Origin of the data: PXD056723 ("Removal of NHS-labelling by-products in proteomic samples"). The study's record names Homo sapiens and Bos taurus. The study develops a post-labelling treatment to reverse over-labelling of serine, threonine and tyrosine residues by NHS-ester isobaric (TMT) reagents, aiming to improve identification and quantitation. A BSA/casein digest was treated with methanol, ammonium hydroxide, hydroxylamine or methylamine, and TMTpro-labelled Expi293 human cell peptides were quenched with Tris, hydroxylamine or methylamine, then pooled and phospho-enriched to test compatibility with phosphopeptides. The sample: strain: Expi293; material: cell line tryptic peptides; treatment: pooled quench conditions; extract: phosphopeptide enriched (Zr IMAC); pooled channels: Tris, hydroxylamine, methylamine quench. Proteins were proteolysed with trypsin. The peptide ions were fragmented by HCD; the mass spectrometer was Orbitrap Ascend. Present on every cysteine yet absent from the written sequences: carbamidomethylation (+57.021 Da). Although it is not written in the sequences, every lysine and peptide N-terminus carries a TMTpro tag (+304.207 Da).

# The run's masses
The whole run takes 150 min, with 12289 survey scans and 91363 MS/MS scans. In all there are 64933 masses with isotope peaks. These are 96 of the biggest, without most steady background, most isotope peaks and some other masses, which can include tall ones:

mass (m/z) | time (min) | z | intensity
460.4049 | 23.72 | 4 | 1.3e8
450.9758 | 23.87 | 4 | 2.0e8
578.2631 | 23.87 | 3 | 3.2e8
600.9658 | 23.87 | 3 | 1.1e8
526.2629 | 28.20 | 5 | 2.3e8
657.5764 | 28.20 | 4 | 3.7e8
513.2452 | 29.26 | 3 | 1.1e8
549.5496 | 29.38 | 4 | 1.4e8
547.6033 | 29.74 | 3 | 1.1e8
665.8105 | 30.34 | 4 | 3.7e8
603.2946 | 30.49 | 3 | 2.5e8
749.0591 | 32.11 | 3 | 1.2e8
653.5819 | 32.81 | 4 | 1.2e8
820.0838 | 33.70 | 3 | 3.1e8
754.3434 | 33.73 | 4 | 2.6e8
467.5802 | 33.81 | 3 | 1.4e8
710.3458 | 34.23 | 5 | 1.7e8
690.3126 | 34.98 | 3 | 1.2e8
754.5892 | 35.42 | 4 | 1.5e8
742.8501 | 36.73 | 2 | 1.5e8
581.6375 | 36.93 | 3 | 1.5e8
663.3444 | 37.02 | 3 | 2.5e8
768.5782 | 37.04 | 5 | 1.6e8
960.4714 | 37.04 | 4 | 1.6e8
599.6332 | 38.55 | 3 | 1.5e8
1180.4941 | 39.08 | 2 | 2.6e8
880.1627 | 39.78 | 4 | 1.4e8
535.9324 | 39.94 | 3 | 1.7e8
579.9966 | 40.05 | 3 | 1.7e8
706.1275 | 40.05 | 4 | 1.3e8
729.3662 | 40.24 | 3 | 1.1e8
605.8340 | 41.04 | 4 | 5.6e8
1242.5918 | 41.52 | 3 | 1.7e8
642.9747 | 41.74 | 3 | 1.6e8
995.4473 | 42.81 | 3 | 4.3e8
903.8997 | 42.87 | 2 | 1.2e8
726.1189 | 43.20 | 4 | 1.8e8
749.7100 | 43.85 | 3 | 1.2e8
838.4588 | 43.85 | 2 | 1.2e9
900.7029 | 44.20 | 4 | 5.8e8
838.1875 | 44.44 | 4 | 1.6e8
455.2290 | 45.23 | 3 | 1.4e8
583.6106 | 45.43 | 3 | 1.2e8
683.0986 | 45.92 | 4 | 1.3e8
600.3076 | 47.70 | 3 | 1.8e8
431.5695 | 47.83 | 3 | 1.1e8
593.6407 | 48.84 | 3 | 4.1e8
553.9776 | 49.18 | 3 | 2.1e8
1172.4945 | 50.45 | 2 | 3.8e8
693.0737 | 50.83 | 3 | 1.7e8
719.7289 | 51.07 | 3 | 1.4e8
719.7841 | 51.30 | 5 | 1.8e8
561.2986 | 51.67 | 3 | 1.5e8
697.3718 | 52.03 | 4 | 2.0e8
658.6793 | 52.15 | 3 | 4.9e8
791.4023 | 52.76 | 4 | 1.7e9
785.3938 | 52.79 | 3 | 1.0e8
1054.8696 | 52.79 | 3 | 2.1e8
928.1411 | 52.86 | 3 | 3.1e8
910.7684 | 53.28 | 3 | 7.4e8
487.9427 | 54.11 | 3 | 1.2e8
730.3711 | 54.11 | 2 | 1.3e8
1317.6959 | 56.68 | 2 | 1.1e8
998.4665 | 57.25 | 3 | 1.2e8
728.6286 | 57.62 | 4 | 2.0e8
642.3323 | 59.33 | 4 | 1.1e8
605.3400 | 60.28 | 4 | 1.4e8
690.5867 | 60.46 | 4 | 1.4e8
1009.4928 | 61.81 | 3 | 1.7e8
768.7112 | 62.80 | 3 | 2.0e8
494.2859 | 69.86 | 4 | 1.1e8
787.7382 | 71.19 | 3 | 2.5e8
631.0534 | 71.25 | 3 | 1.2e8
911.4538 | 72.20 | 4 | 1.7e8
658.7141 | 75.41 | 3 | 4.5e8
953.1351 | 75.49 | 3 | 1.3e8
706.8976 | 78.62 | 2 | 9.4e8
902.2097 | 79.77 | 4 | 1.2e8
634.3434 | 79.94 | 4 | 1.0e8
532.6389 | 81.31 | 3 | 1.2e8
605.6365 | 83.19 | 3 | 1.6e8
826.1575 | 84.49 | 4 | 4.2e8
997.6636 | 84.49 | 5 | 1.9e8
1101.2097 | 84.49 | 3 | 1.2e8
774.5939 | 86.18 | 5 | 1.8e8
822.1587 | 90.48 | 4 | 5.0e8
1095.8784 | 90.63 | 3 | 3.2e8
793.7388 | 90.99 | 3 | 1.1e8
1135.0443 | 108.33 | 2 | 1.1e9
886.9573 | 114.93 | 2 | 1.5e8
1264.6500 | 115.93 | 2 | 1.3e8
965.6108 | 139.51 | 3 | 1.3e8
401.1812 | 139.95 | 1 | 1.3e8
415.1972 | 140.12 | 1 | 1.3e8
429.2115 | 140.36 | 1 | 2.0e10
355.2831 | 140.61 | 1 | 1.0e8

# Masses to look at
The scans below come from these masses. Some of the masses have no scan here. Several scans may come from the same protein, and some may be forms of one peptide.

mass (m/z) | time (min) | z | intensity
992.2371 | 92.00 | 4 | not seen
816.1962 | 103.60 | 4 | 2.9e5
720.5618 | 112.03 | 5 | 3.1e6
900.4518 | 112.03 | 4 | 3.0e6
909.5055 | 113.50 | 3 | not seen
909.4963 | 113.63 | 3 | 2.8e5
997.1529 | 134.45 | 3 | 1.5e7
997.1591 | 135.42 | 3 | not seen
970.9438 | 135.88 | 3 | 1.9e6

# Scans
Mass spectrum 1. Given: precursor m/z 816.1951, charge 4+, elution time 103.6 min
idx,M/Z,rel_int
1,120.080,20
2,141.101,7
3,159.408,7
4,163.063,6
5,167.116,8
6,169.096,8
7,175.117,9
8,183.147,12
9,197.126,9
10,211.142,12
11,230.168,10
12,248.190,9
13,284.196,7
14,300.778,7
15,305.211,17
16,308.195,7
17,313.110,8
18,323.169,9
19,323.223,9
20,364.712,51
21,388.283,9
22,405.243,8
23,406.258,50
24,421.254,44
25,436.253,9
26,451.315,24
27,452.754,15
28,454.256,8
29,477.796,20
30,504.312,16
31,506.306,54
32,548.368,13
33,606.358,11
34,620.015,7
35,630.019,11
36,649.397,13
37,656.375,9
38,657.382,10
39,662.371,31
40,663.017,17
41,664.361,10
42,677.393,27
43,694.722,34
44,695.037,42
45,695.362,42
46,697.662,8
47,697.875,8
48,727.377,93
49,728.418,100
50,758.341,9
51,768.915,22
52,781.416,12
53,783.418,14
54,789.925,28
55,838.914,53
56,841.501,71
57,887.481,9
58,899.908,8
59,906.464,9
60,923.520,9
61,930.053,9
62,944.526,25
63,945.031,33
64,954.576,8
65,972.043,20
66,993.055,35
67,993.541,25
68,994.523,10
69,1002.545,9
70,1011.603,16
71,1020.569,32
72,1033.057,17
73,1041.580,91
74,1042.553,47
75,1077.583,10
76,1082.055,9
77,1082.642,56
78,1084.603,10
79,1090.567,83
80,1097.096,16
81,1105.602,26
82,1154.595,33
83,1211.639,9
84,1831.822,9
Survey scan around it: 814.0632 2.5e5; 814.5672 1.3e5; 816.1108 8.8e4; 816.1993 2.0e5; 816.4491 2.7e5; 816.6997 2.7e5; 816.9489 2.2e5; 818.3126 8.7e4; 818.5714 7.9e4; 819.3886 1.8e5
Likeliest peptide: TPPGALLGAPPPLVPAPRPSS[Phospho]PPRGPGPAR
ID confidence: 70%
Alternative assignments: TPPGALLGAPPPLVPAPRPS[Phospho]SPPRGPGPAR (confidence 20%)
Positional isomers that this scan does not fully resolve.
Source protein: Probable fibrosin-1 (FBRS, Q9HAH7)
What each peak is under the best match: 175.117 = y1 +R; 452.754 = y9++; 838.914 = y16++; 1090.567 = y21++; 727.377 = y21+++; 1154.595 = y23++ +GA; 406.258 = b1 +T; 657.382 = b4 +PPG; 728.418 = b5 +A; 841.501 = b6 +L; 954.576 = b7 +L; 1011.603 = b8 +G; 1082.642 = b9 +A; 887.481 = y9-NH3; 789.925 = y16-H3PO4++; 944.526 = y19-H3PO4++; 993.055 = y20-H3PO4++; 1041.580 = y21-H3PO4++; 1082.055 = y21-NH3++; 1105.602 = y23-H3PO4++; 141.101 = int. AP-CO; 169.096 = int. AP; 183.147 = int. PL-CO; 197.126 = int. VP; 211.142 = int. PL; 284.196 = int. LLG; 308.195 = int. PPL; 323.169 = int. PPGA; 405.243 = int. PPPL; 436.253 = int. PPGAL; 504.312 = int. PPPLV; 305.211 = whole tag; 945.031 = y19-H3PO4++ isotope

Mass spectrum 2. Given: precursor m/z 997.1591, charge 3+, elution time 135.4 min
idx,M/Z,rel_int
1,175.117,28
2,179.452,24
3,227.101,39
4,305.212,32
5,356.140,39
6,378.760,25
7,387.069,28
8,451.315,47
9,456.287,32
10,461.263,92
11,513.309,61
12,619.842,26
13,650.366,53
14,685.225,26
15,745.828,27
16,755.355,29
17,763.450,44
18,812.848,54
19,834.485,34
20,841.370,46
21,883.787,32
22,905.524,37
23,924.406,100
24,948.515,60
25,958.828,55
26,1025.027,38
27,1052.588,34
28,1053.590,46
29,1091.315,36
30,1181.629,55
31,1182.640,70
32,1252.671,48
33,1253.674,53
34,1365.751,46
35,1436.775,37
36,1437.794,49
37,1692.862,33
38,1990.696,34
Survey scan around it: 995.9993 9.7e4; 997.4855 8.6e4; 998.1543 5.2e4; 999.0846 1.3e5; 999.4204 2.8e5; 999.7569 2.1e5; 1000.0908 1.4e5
Likeliest peptide: SS[Phospho]PGQTPEEGAQALAEFAALHGPALR
ID confidence: 85%
Alternative assignments: S[Phospho]SPGQTPEEGAQALAEFAALHGPALR (confidence 15%)
Positional isomers that this scan does not fully resolve.
Source protein: Tubulin--tyrosine ligase-like protein 12 (TTLL12, Q14166)
What each peak is under the best match: 175.117 = y1 +R; 456.287 = y4 +PAL; 513.309 = y5 +G; 650.366 = y6 +H; 763.450 = y7 +L; 834.485 = y8 +A; 905.524 = y9 +A; 1052.588 = y10 +F; 1181.629 = y11 +E; 1252.671 = y12 +A; 1365.751 = y13 +L; 1436.775 = y14 +A; 841.370 = b5; 461.263 = b2-H3PO4; 924.406 = b6-H2O; 227.101 = int. PE; 356.140 = int. PEE; 305.212 = whole tag; 1182.640 = y11 isotope; 1253.674 = y12 isotope

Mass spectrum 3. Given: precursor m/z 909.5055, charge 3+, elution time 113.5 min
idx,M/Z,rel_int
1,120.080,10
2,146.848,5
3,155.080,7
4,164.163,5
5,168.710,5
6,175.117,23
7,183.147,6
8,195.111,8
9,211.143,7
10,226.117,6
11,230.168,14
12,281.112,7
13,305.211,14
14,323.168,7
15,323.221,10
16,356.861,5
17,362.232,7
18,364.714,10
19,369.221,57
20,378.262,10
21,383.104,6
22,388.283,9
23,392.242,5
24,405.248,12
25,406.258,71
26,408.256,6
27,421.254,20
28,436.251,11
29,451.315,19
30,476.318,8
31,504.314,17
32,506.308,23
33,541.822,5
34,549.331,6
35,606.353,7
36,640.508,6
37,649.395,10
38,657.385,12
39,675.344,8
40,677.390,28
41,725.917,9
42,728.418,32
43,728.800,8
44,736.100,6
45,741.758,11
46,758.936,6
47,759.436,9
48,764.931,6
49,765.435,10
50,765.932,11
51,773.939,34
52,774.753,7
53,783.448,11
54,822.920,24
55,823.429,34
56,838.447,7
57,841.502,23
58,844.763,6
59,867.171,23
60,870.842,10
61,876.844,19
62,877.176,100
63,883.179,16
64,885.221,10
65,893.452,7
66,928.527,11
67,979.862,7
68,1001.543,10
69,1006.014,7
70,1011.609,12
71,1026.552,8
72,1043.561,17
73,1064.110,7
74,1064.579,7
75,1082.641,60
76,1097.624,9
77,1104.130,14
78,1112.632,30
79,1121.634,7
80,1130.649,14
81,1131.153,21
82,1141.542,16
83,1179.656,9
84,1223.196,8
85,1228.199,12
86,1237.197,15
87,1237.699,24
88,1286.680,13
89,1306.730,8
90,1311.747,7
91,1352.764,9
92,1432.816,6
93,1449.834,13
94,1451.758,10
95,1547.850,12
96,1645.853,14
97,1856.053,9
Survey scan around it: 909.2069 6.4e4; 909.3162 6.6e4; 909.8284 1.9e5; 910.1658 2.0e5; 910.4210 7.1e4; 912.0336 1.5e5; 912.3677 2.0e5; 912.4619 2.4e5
Likeliest peptide: TPPGALLGAPPPLVPAPRPSS[Phospho]PPR
ID confidence: 90%
Alternative assignments: TPPGALLGAPPPLVPAPRPS[Phospho]SPPR (confidence 5%)
Positional isomers that this scan does not fully resolve.
Source protein: Probable fibrosin-1 (FBRS, Q9HAH7)
What each peak is under the best match: 175.117 = y1 +R; 369.221 = y3 +PP; 1141.542 = y10; 822.920 = y15++; 406.258 = b1 +T; 657.385 = b4 +PPG; 728.418 = b5 +A; 841.502 = b6 +L; 1011.609 = b8 +LG; 1082.641 = b9 +A; 1043.561 = y10-H3PO4; 1352.764 = y13-H3PO4; 1449.834 = y14-H3PO4; 773.939 = y15-H3PO4++; 1026.552 = y20-H2O++; 1130.649 = b21-H3PO4++; 378.262 = a1; 876.844 = precursor-H3PO4+++; 226.117 = int. PGA; 323.168 = int. PPGA; 405.248 = int. PPPL; 436.251 = int. PPGAL; 504.314 = int. PPPLV; 549.331 = int. PPGALL; 305.211 = whole tag; 823.429 = y15++ isotope; 1131.153 = b21-H3PO4++ isotope

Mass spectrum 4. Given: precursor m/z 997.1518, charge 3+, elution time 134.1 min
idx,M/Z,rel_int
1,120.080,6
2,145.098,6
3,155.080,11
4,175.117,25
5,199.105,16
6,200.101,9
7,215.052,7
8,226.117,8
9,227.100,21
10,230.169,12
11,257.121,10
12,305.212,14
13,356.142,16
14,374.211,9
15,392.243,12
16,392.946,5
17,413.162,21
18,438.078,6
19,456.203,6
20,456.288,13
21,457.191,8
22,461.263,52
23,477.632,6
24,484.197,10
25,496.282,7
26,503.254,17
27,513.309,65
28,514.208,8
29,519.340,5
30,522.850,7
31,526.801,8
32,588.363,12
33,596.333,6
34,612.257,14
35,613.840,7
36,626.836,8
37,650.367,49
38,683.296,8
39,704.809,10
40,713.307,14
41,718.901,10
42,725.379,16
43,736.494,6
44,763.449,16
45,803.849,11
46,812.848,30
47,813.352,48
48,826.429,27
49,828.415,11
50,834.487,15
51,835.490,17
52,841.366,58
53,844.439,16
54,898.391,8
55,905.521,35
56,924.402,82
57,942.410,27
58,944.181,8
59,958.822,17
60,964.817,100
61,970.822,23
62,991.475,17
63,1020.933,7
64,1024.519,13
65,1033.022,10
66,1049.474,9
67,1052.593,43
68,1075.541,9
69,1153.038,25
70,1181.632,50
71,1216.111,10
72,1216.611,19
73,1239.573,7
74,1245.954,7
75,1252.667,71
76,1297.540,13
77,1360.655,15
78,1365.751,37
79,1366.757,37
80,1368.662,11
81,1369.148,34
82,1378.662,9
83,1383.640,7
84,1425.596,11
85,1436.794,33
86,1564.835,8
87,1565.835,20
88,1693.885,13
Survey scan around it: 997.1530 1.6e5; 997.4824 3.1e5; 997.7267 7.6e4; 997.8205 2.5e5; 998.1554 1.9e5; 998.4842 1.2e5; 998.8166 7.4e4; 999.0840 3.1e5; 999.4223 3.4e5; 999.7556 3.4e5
Same precursor as scan 2. The peaks in common include scan 2's y7, y8, y9, y10, y11, y12, y13 and y14.
Likeliest peptide: SS[Phospho]PGQTPEEGAQALAEFAALHGPALR
ID confidence: 99%
Source protein: Tubulin--tyrosine ligase-like protein 12 (TTLL12, Q14166)
What each peak is: 175.117 = y1 +R; 456.288 = y4 +PAL; 513.309 = y5 +G; 650.367 = y6 +H; 763.449 = y7 +L; 834.487 = y8 +A; 905.521 = y9 +A; 1052.593 = y10 +F; 526.801 = y10++; 1181.632 = y11 +E; 1252.667 = y12 +A; 626.836 = y12++; 1365.751 = y13 +L; 1436.794 = y14 +A; 718.901 = y14++; 1564.835 = y15 +Q; 1024.519 = y20++; 1216.111 = y24++; 392.243 = b1 +S; 713.307 = b4 +S[Phospho]PG; 841.366 = b5 +Q; 942.410 = b6 +T; 1297.540 = b9 +PEE; 1425.596 = b11 +GA; 496.282 = y5-NH3; 461.263 = b2-H3PO4; 844.439 = b6-H3PO4; 924.402 = b6-H2O; 991.475 = precursor-NH3+++; 155.080 = int. PG; 199.105 = int. TP; 200.101 = int. AQ; 226.117 = int. GPA; 227.100 = int. PE; 257.121 = int. GAQ; 356.142 = int. PEE; 413.162 = int. PEEG; 456.203 = int. QTPE; 457.191 = int. TPEE; 484.197 = int. PEEGA; 612.257 = int. PEEGAQ; 120.080 = imm F; 305.212 = whole tag; 1216.611 = y24++ isotope; 1366.757 = y13 isotope

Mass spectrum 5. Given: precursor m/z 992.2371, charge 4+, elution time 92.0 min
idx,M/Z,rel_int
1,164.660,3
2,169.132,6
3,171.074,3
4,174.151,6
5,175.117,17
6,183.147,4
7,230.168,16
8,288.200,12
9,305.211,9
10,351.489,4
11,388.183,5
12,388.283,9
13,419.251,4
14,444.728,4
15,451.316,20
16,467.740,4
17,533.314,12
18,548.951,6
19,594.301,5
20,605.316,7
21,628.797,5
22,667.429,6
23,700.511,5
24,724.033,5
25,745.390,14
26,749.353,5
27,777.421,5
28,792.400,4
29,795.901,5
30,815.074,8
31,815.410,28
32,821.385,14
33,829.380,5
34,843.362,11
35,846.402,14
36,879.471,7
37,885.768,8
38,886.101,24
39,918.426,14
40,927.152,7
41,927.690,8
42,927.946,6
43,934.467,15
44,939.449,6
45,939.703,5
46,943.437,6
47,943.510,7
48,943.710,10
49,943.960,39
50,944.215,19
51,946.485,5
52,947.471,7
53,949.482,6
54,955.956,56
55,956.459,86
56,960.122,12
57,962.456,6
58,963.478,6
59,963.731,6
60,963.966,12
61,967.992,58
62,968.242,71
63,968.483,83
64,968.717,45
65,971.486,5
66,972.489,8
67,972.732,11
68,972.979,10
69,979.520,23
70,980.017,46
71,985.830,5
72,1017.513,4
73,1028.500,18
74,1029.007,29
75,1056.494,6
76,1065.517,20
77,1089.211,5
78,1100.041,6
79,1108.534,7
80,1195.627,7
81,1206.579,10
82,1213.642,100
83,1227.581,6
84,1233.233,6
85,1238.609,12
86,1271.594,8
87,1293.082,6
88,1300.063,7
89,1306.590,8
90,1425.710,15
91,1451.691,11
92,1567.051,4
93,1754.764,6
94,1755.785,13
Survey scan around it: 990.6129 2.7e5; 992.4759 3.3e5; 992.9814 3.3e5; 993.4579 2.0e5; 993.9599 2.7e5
Likeliest peptide: NADSELMPPPPERGDPPRLS[Phospho]PDPVAGSAVSQELR
ID confidence: 90%
Source protein: Telomerase Cajal body protein 1 (WRAP53, Q9BUR4)
What each peak is: 175.117 = y1 +R; 288.200 = y2 +L; 946.485 = y9; 1017.513 = y10 +A; 1213.642 = y12 +PV; 1425.710 = y14 +PD; 1028.500 = y19++; 419.251 = b1 +N; 605.316 = b3 +AD; 821.385 = b5 +SE; 934.467 = b6 +L; 1065.517 = b7 +M; 955.956 = b15++; 918.426 = b22+++; 1195.627 = y12-H2O; 979.520 = y19-H3PO4++; 305.211 = whole tag; 956.459 = b15++ isotope; 980.017 = y19-H3PO4++ isotope; 1029.007 = y19++ isotope

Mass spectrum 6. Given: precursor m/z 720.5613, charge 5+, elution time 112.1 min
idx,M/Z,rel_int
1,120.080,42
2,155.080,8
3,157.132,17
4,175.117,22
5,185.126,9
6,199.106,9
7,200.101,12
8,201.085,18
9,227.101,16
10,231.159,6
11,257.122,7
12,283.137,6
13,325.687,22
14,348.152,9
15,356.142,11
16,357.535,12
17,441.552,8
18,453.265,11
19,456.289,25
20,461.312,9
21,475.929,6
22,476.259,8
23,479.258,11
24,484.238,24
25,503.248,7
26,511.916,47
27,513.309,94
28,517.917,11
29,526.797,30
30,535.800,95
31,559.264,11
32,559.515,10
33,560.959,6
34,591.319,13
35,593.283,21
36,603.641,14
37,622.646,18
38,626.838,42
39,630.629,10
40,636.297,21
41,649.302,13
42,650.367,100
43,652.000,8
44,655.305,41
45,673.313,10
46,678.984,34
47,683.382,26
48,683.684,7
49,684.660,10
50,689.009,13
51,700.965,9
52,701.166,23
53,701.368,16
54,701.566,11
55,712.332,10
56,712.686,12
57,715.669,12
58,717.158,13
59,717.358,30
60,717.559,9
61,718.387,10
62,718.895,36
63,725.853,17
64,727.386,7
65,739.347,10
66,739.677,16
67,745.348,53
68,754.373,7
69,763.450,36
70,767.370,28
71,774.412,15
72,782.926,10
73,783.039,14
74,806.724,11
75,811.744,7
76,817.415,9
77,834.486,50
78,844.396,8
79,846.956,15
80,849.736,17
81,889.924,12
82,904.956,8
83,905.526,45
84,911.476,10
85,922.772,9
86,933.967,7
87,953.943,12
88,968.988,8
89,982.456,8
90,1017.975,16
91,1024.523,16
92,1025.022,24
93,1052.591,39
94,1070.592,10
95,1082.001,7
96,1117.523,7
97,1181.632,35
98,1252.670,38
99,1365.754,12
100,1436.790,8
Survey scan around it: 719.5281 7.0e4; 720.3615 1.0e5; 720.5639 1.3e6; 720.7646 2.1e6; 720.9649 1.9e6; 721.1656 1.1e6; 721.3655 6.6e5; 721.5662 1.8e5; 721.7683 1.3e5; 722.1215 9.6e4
Compared with scan 2, this peptide measures about 609.31 Da heavier. The peaks in common include that scan's y7, y8, y9, y10, y11, y12, y13 and y14.
Likeliest peptide: RPAERSS[Phospho]PGQTPEEGAQALAEFAALHGPALR
ID confidence: 85%
Alternative assignments: RPAERS[Phospho]SPGQTPEEGAQALAEFAALHGPALR (confidence 15%)
Positional isomers that this scan does not fully resolve.
Source protein: Tubulin--tyrosine ligase-like protein 12 (TTLL12, Q14166)
What each peak is under the best match: 175.117 = y1 +R; 456.289 = y4 +PAL; 513.309 = y5 +G; 650.367 = y6 +H; 325.687 = y6++; 763.450 = y7 +L; 834.486 = y8 +A; 905.526 = y9 +A; 453.265 = y9++; 1052.591 = y10 +F; 526.797 = y10++; 1181.632 = y11 +E; 591.319 = y11++; 1252.670 = y12 +A; 626.838 = y12++; 1365.754 = y13 +L; 683.382 = y13++; 1436.790 = y14 +A; 718.895 = y14++; 782.926 = y15++ +Q; 846.956 = y17++ +GA; 911.476 = y18++ +E; 1024.523 = y20++ +PE; 461.312 = b1 +R; 231.159 = b1++; 441.552 = b9+++; 725.853 = b10++ +Q; 484.238 = b10+++; 517.917 = b11+++ +T; 593.283 = b13+++ +PE; 953.943 = b14++ +E; 636.297 = b14+++; 982.456 = b15++ +G; 655.305 = b15+++; 1017.975 = b16++ +A; 678.984 = b16+++; 1082.001 = b17++ +Q; 1117.523 = b18++ +A; 745.348 = b18+++; 783.039 = b19+++ +L; 806.724 = b20+++ +A; 849.736 = b21+++ +E; 774.412 = y15-NH3++; 1070.592 = b7-H3PO4; 535.800 = b7-H3PO4++; 727.386 = b11-H3PO4++; 767.370 = b11-H2O++; 904.956 = b14-H3PO4++; 968.988 = b16-H3PO4++; 700.965 = precursor-H3PO4^5; 717.158 = precursor-NH3^5; 155.080 = int. PG; 157.132 = int. AL-CO; 185.126 = int. AL; 199.106 = int. TP; 200.101 = int. AQ; 201.085 = int. AE; 227.101 = int. PE; 257.122 = int. GAQ; 283.137 = int. PGQ; 348.152 = int. AEF; 356.142 = int. PEE; 120.080 = imm F; 701.166 = precursor-H3PO4^5 isotope; 701.368 = precursor-H3PO4^5 2nd isotope; 701.566 = precursor-H3PO4^5 3rd isotope; 717.358 = precursor-NH3^5 isotope; 717.559 = precursor-NH3^5 2nd isotope; 1025.022 = y20++ isotope

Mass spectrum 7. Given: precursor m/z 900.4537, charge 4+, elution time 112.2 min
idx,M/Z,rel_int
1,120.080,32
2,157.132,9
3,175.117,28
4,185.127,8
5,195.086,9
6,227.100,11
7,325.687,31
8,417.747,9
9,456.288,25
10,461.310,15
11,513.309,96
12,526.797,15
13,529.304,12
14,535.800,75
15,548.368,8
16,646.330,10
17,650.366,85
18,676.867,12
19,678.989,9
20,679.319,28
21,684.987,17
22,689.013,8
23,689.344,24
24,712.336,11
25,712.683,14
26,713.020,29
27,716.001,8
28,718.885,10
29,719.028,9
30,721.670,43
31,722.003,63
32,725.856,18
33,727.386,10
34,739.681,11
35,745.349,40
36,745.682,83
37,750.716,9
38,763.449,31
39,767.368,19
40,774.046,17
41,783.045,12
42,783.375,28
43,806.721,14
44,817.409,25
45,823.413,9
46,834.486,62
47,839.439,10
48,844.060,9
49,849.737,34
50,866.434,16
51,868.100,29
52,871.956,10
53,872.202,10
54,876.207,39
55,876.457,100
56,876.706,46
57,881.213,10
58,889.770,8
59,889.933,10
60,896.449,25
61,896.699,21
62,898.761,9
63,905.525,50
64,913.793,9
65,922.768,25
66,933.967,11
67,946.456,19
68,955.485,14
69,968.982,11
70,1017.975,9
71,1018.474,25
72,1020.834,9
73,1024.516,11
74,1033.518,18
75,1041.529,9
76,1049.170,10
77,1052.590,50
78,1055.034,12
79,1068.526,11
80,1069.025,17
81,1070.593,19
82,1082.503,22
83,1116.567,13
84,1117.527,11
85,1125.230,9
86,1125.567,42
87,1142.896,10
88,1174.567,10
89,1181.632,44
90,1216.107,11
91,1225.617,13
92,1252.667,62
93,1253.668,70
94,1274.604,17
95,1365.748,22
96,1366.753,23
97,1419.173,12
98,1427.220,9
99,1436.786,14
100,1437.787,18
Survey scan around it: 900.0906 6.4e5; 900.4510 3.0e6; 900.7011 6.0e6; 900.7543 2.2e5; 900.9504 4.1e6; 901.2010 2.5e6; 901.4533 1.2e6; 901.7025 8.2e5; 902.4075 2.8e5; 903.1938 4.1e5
Same neutral mass as scan 6, in a different charge state and at about the same time. The peaks in common include scan 6's y9, y10, y10++, y11, y12, y13, y14 and y20++.
Likeliest peptide: RPAERSS[Phospho]PGQTPEEGAQALAEFAALHGPALR
ID confidence: 90%
Alternative assignments: RPAERS[Phospho]SPGQTPEEGAQALAEFAALHGPALR (confidence 10%)
Positional isomers that this scan does not fully resolve.
Source protein: Tubulin--tyrosine ligase-like protein 12 (TTLL12, Q14166)
What each peak is under the best match: 175.117 = y1 +R; 456.288 = y4 +PAL; 513.309 = y5 +G; 650.366 = y6 +H; 325.687 = y6++; 763.449 = y7 +L; 834.486 = y8 +A; 417.747 = y8++; 905.525 = y9 +A; 1052.590 = y10 +F; 526.797 = y10++; 1181.632 = y11 +E; 1252.667 = y12 +A; 1365.748 = y13 +L; 1436.786 = y14 +A; 1024.516 = y20++; 1216.107 = y24++; 461.310 = b1 +R; 725.856 = b10++; 1017.975 = b16++; 678.989 = b16+++; 721.670 = b17+++ +Q; 1117.527 = b18++ +A; 745.349 = b18+++; 783.045 = b19+++ +L; 806.721 = b20+++ +A; 849.737 = b21+++ +E; 898.761 = b22+++ +F; 1070.593 = b7-H3PO4; 535.800 = b7-H3PO4++; 676.867 = b10-H3PO4++; 727.386 = b11-H3PO4++; 767.368 = b11-H2O++; 968.982 = b16-H3PO4++; 1068.526 = b18-H3PO4++; 157.132 = int. AL-CO; 185.127 = int. AL; 195.086 = int. HG; 227.100 = int. PE; 120.080 = imm F; 722.003 = b17+++ isotope; 745.682 = b18+++ isotope; 783.375 = b19+++ isotope; 1069.025 = b18-H3PO4++ isotope; 1253.668 = y12 isotope; 1366.753 = y13 isotope; 1437.787 = y14 isotope

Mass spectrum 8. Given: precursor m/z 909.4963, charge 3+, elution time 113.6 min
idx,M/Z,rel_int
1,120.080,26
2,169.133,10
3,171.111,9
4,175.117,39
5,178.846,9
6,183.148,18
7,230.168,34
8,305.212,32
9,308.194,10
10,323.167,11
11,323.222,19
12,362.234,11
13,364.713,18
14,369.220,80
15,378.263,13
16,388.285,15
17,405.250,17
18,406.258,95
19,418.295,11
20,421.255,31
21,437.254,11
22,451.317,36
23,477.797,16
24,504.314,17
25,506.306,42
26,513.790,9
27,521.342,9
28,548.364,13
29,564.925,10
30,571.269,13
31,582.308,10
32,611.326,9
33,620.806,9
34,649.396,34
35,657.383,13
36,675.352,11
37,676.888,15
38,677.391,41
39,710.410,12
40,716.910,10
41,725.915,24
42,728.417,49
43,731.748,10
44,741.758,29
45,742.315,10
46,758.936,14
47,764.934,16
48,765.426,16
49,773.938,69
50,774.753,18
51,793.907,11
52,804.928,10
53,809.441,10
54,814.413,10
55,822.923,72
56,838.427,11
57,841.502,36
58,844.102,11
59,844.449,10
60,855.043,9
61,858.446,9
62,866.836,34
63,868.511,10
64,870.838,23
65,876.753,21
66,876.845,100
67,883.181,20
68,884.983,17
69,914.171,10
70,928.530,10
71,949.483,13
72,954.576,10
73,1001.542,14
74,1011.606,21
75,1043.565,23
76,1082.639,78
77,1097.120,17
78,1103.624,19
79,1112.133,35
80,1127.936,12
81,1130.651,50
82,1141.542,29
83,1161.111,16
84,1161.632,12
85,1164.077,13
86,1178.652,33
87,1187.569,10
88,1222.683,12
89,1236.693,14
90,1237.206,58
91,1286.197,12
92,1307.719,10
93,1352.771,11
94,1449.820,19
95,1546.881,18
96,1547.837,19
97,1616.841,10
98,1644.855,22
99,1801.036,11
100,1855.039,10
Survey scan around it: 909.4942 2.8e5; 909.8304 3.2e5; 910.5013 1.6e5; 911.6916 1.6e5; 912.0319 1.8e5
The same precursor as scan 3 and at about the same time. Shared peaks include that scan's b5, b6, b8, b9, y1, y3, y10 and y15++.
Likeliest peptide: TPPGALLGAPPPLVPAPRPSS[Phospho]PPR
ID confidence: 90%
Alternative assignments: TPPGALLGAPPPLVPAPRPS[Phospho]SPPR (confidence 5%)
Positional isomers that this scan does not fully resolve.
Source protein: Probable fibrosin-1 (FBRS, Q9HAH7)
What each peak is under the best match: 175.117 = y1 +R; 369.220 = y3 +PP; 1141.542 = y10; 571.269 = y10++; 620.806 = y11++ +V; 1644.855 = y15; 822.923 = y15++; 858.446 = y16++ +A; 1161.111 = y23++; 406.258 = b1 +T; 657.383 = b4 +PPG; 728.417 = b5 +A; 841.502 = b6 +L; 954.576 = b7 +L; 1011.606 = b8 +G; 1082.639 = b9 +A; 1043.565 = y10-H3PO4; 1352.771 = y13-H3PO4; 676.888 = y13-H3PO4++; 1449.820 = y14-H3PO4; 1546.881 = y15-H3PO4; 773.938 = y15-H3PO4++; 814.413 = y15-NH3++; 809.441 = y16-H3PO4++; 1112.133 = y23-H3PO4++; 710.410 = b5-H2O; 1130.651 = b21-H3PO4++; 378.263 = a1; 876.845 = precursor-H3PO4+++; 171.111 = int. LG; 308.194 = int. PPL; 323.167 = int. PPGA; 504.314 = int. PPPLV; 305.212 = whole tag

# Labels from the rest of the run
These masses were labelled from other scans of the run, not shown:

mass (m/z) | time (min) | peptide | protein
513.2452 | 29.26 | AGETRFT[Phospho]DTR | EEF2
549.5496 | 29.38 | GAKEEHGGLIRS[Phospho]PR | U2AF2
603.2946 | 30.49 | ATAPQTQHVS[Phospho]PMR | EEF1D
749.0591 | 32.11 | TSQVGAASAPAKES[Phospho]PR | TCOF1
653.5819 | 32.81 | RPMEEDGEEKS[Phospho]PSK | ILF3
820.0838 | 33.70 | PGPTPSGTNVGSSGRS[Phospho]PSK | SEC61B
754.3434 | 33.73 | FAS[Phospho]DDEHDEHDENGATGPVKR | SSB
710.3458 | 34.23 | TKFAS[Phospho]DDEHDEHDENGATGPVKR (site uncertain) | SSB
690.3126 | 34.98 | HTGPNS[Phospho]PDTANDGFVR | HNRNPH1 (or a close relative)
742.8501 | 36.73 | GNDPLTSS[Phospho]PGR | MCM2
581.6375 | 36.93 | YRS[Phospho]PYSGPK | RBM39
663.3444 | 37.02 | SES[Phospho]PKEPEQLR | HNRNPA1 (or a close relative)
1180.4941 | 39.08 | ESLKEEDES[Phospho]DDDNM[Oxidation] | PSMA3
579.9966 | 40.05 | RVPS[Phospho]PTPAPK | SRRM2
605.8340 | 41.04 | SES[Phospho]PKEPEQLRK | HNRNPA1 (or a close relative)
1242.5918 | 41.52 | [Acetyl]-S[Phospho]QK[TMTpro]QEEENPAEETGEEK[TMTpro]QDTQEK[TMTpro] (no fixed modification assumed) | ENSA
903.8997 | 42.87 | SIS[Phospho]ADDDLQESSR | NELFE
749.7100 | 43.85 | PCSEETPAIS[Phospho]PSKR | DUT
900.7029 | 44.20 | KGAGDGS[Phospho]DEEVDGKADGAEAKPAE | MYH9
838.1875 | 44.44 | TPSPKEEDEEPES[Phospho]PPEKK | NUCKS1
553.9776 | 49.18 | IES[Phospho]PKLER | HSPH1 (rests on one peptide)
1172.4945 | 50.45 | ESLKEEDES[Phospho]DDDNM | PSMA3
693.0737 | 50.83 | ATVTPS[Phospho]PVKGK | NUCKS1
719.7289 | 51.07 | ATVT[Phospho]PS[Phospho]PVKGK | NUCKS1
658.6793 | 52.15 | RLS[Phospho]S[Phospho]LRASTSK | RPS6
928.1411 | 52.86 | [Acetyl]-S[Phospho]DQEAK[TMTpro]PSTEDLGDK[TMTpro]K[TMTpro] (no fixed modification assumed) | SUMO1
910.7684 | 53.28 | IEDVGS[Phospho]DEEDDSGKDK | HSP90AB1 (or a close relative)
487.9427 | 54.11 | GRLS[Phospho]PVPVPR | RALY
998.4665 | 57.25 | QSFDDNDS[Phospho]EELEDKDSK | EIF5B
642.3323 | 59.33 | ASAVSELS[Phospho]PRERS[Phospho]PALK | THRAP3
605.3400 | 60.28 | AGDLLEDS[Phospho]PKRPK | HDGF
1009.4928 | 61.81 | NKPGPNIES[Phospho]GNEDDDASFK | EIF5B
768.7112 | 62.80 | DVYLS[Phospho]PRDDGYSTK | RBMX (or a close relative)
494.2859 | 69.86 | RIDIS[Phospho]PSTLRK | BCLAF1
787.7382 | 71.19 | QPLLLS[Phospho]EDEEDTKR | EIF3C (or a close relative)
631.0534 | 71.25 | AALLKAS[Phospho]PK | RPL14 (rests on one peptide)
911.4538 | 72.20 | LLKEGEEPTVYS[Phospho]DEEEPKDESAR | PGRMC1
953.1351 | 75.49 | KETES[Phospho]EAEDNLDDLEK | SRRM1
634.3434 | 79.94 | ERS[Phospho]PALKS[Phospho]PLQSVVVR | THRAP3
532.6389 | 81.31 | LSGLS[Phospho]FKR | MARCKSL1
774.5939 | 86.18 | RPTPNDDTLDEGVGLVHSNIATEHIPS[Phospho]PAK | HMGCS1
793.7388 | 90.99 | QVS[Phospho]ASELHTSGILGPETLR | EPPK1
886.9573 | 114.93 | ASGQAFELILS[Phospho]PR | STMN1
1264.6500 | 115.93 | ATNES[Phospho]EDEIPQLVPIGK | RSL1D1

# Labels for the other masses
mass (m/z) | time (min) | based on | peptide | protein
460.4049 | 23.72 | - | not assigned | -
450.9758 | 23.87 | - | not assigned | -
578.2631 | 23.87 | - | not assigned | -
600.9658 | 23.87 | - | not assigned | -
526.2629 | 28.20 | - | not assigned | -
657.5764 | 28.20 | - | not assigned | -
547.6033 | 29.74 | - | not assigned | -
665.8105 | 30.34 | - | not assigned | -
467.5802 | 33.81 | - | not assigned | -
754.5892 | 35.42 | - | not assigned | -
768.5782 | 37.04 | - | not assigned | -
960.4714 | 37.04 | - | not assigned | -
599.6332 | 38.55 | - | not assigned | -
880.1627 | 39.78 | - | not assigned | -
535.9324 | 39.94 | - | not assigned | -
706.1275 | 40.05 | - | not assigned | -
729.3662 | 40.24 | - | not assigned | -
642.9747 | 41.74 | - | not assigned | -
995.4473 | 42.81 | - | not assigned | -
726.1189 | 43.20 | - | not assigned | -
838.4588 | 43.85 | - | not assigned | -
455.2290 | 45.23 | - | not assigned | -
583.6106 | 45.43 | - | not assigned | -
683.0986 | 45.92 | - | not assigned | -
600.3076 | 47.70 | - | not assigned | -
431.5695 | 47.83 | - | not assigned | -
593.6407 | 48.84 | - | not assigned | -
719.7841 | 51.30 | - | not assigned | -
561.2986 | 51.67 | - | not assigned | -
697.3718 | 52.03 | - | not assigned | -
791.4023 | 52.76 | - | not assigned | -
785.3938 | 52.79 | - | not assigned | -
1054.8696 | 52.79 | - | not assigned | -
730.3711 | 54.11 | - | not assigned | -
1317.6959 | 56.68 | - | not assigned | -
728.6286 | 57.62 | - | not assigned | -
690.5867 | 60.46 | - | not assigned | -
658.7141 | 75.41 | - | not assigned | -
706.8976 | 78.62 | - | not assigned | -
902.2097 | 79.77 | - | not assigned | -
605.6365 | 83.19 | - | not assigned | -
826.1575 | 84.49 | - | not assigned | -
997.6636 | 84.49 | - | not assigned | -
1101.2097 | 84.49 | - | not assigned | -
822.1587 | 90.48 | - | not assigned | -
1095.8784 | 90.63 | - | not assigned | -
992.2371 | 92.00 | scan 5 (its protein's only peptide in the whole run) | NADSELMPPPPERGDPPRLS[Phospho]PDPVAGSAVSQELR | WRAP53 (rests on one peptide)
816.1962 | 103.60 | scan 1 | TPPGALLGAPPPLVPAPRPSS[Phospho]PPRGPGPAR (site uncertain) | FBRS
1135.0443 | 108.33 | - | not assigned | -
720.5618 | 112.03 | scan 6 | RPAERSS[Phospho]PGQTPEEGAQALAEFAALHGPALR (site uncertain) | TTLL12
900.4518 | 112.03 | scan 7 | RPAERSS[Phospho]PGQTPEEGAQALAEFAALHGPALR (site uncertain) | TTLL12
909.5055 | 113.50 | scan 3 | TPPGALLGAPPPLVPAPRPSS[Phospho]PPR (site uncertain) | FBRS
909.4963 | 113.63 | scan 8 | TPPGALLGAPPPLVPAPRPSS[Phospho]PPR (site uncertain) | FBRS
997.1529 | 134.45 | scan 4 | SS[Phospho]PGQTPEEGAQALAEFAALHGPALR | TTLL12
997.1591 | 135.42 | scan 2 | SS[Phospho]PGQTPEEGAQALAEFAALHGPALR (site uncertain) | TTLL12
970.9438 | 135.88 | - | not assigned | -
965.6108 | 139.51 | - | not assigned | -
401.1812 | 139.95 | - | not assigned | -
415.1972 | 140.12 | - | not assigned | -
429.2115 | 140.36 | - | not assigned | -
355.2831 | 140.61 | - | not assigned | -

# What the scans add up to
- Scans 1, 3 and 8: 2 peptides of Probable fibrosin-1 (FBRS, Q9HAH7). These scans cover residues 428-457 of its 460 residues.
- Scans 2, 4, 6 and 7: 2 peptides of Tubulin--tyrosine ligase-like protein 12 (TTLL12, Q14166). These scans cover residues 10-40 of its 644 residues.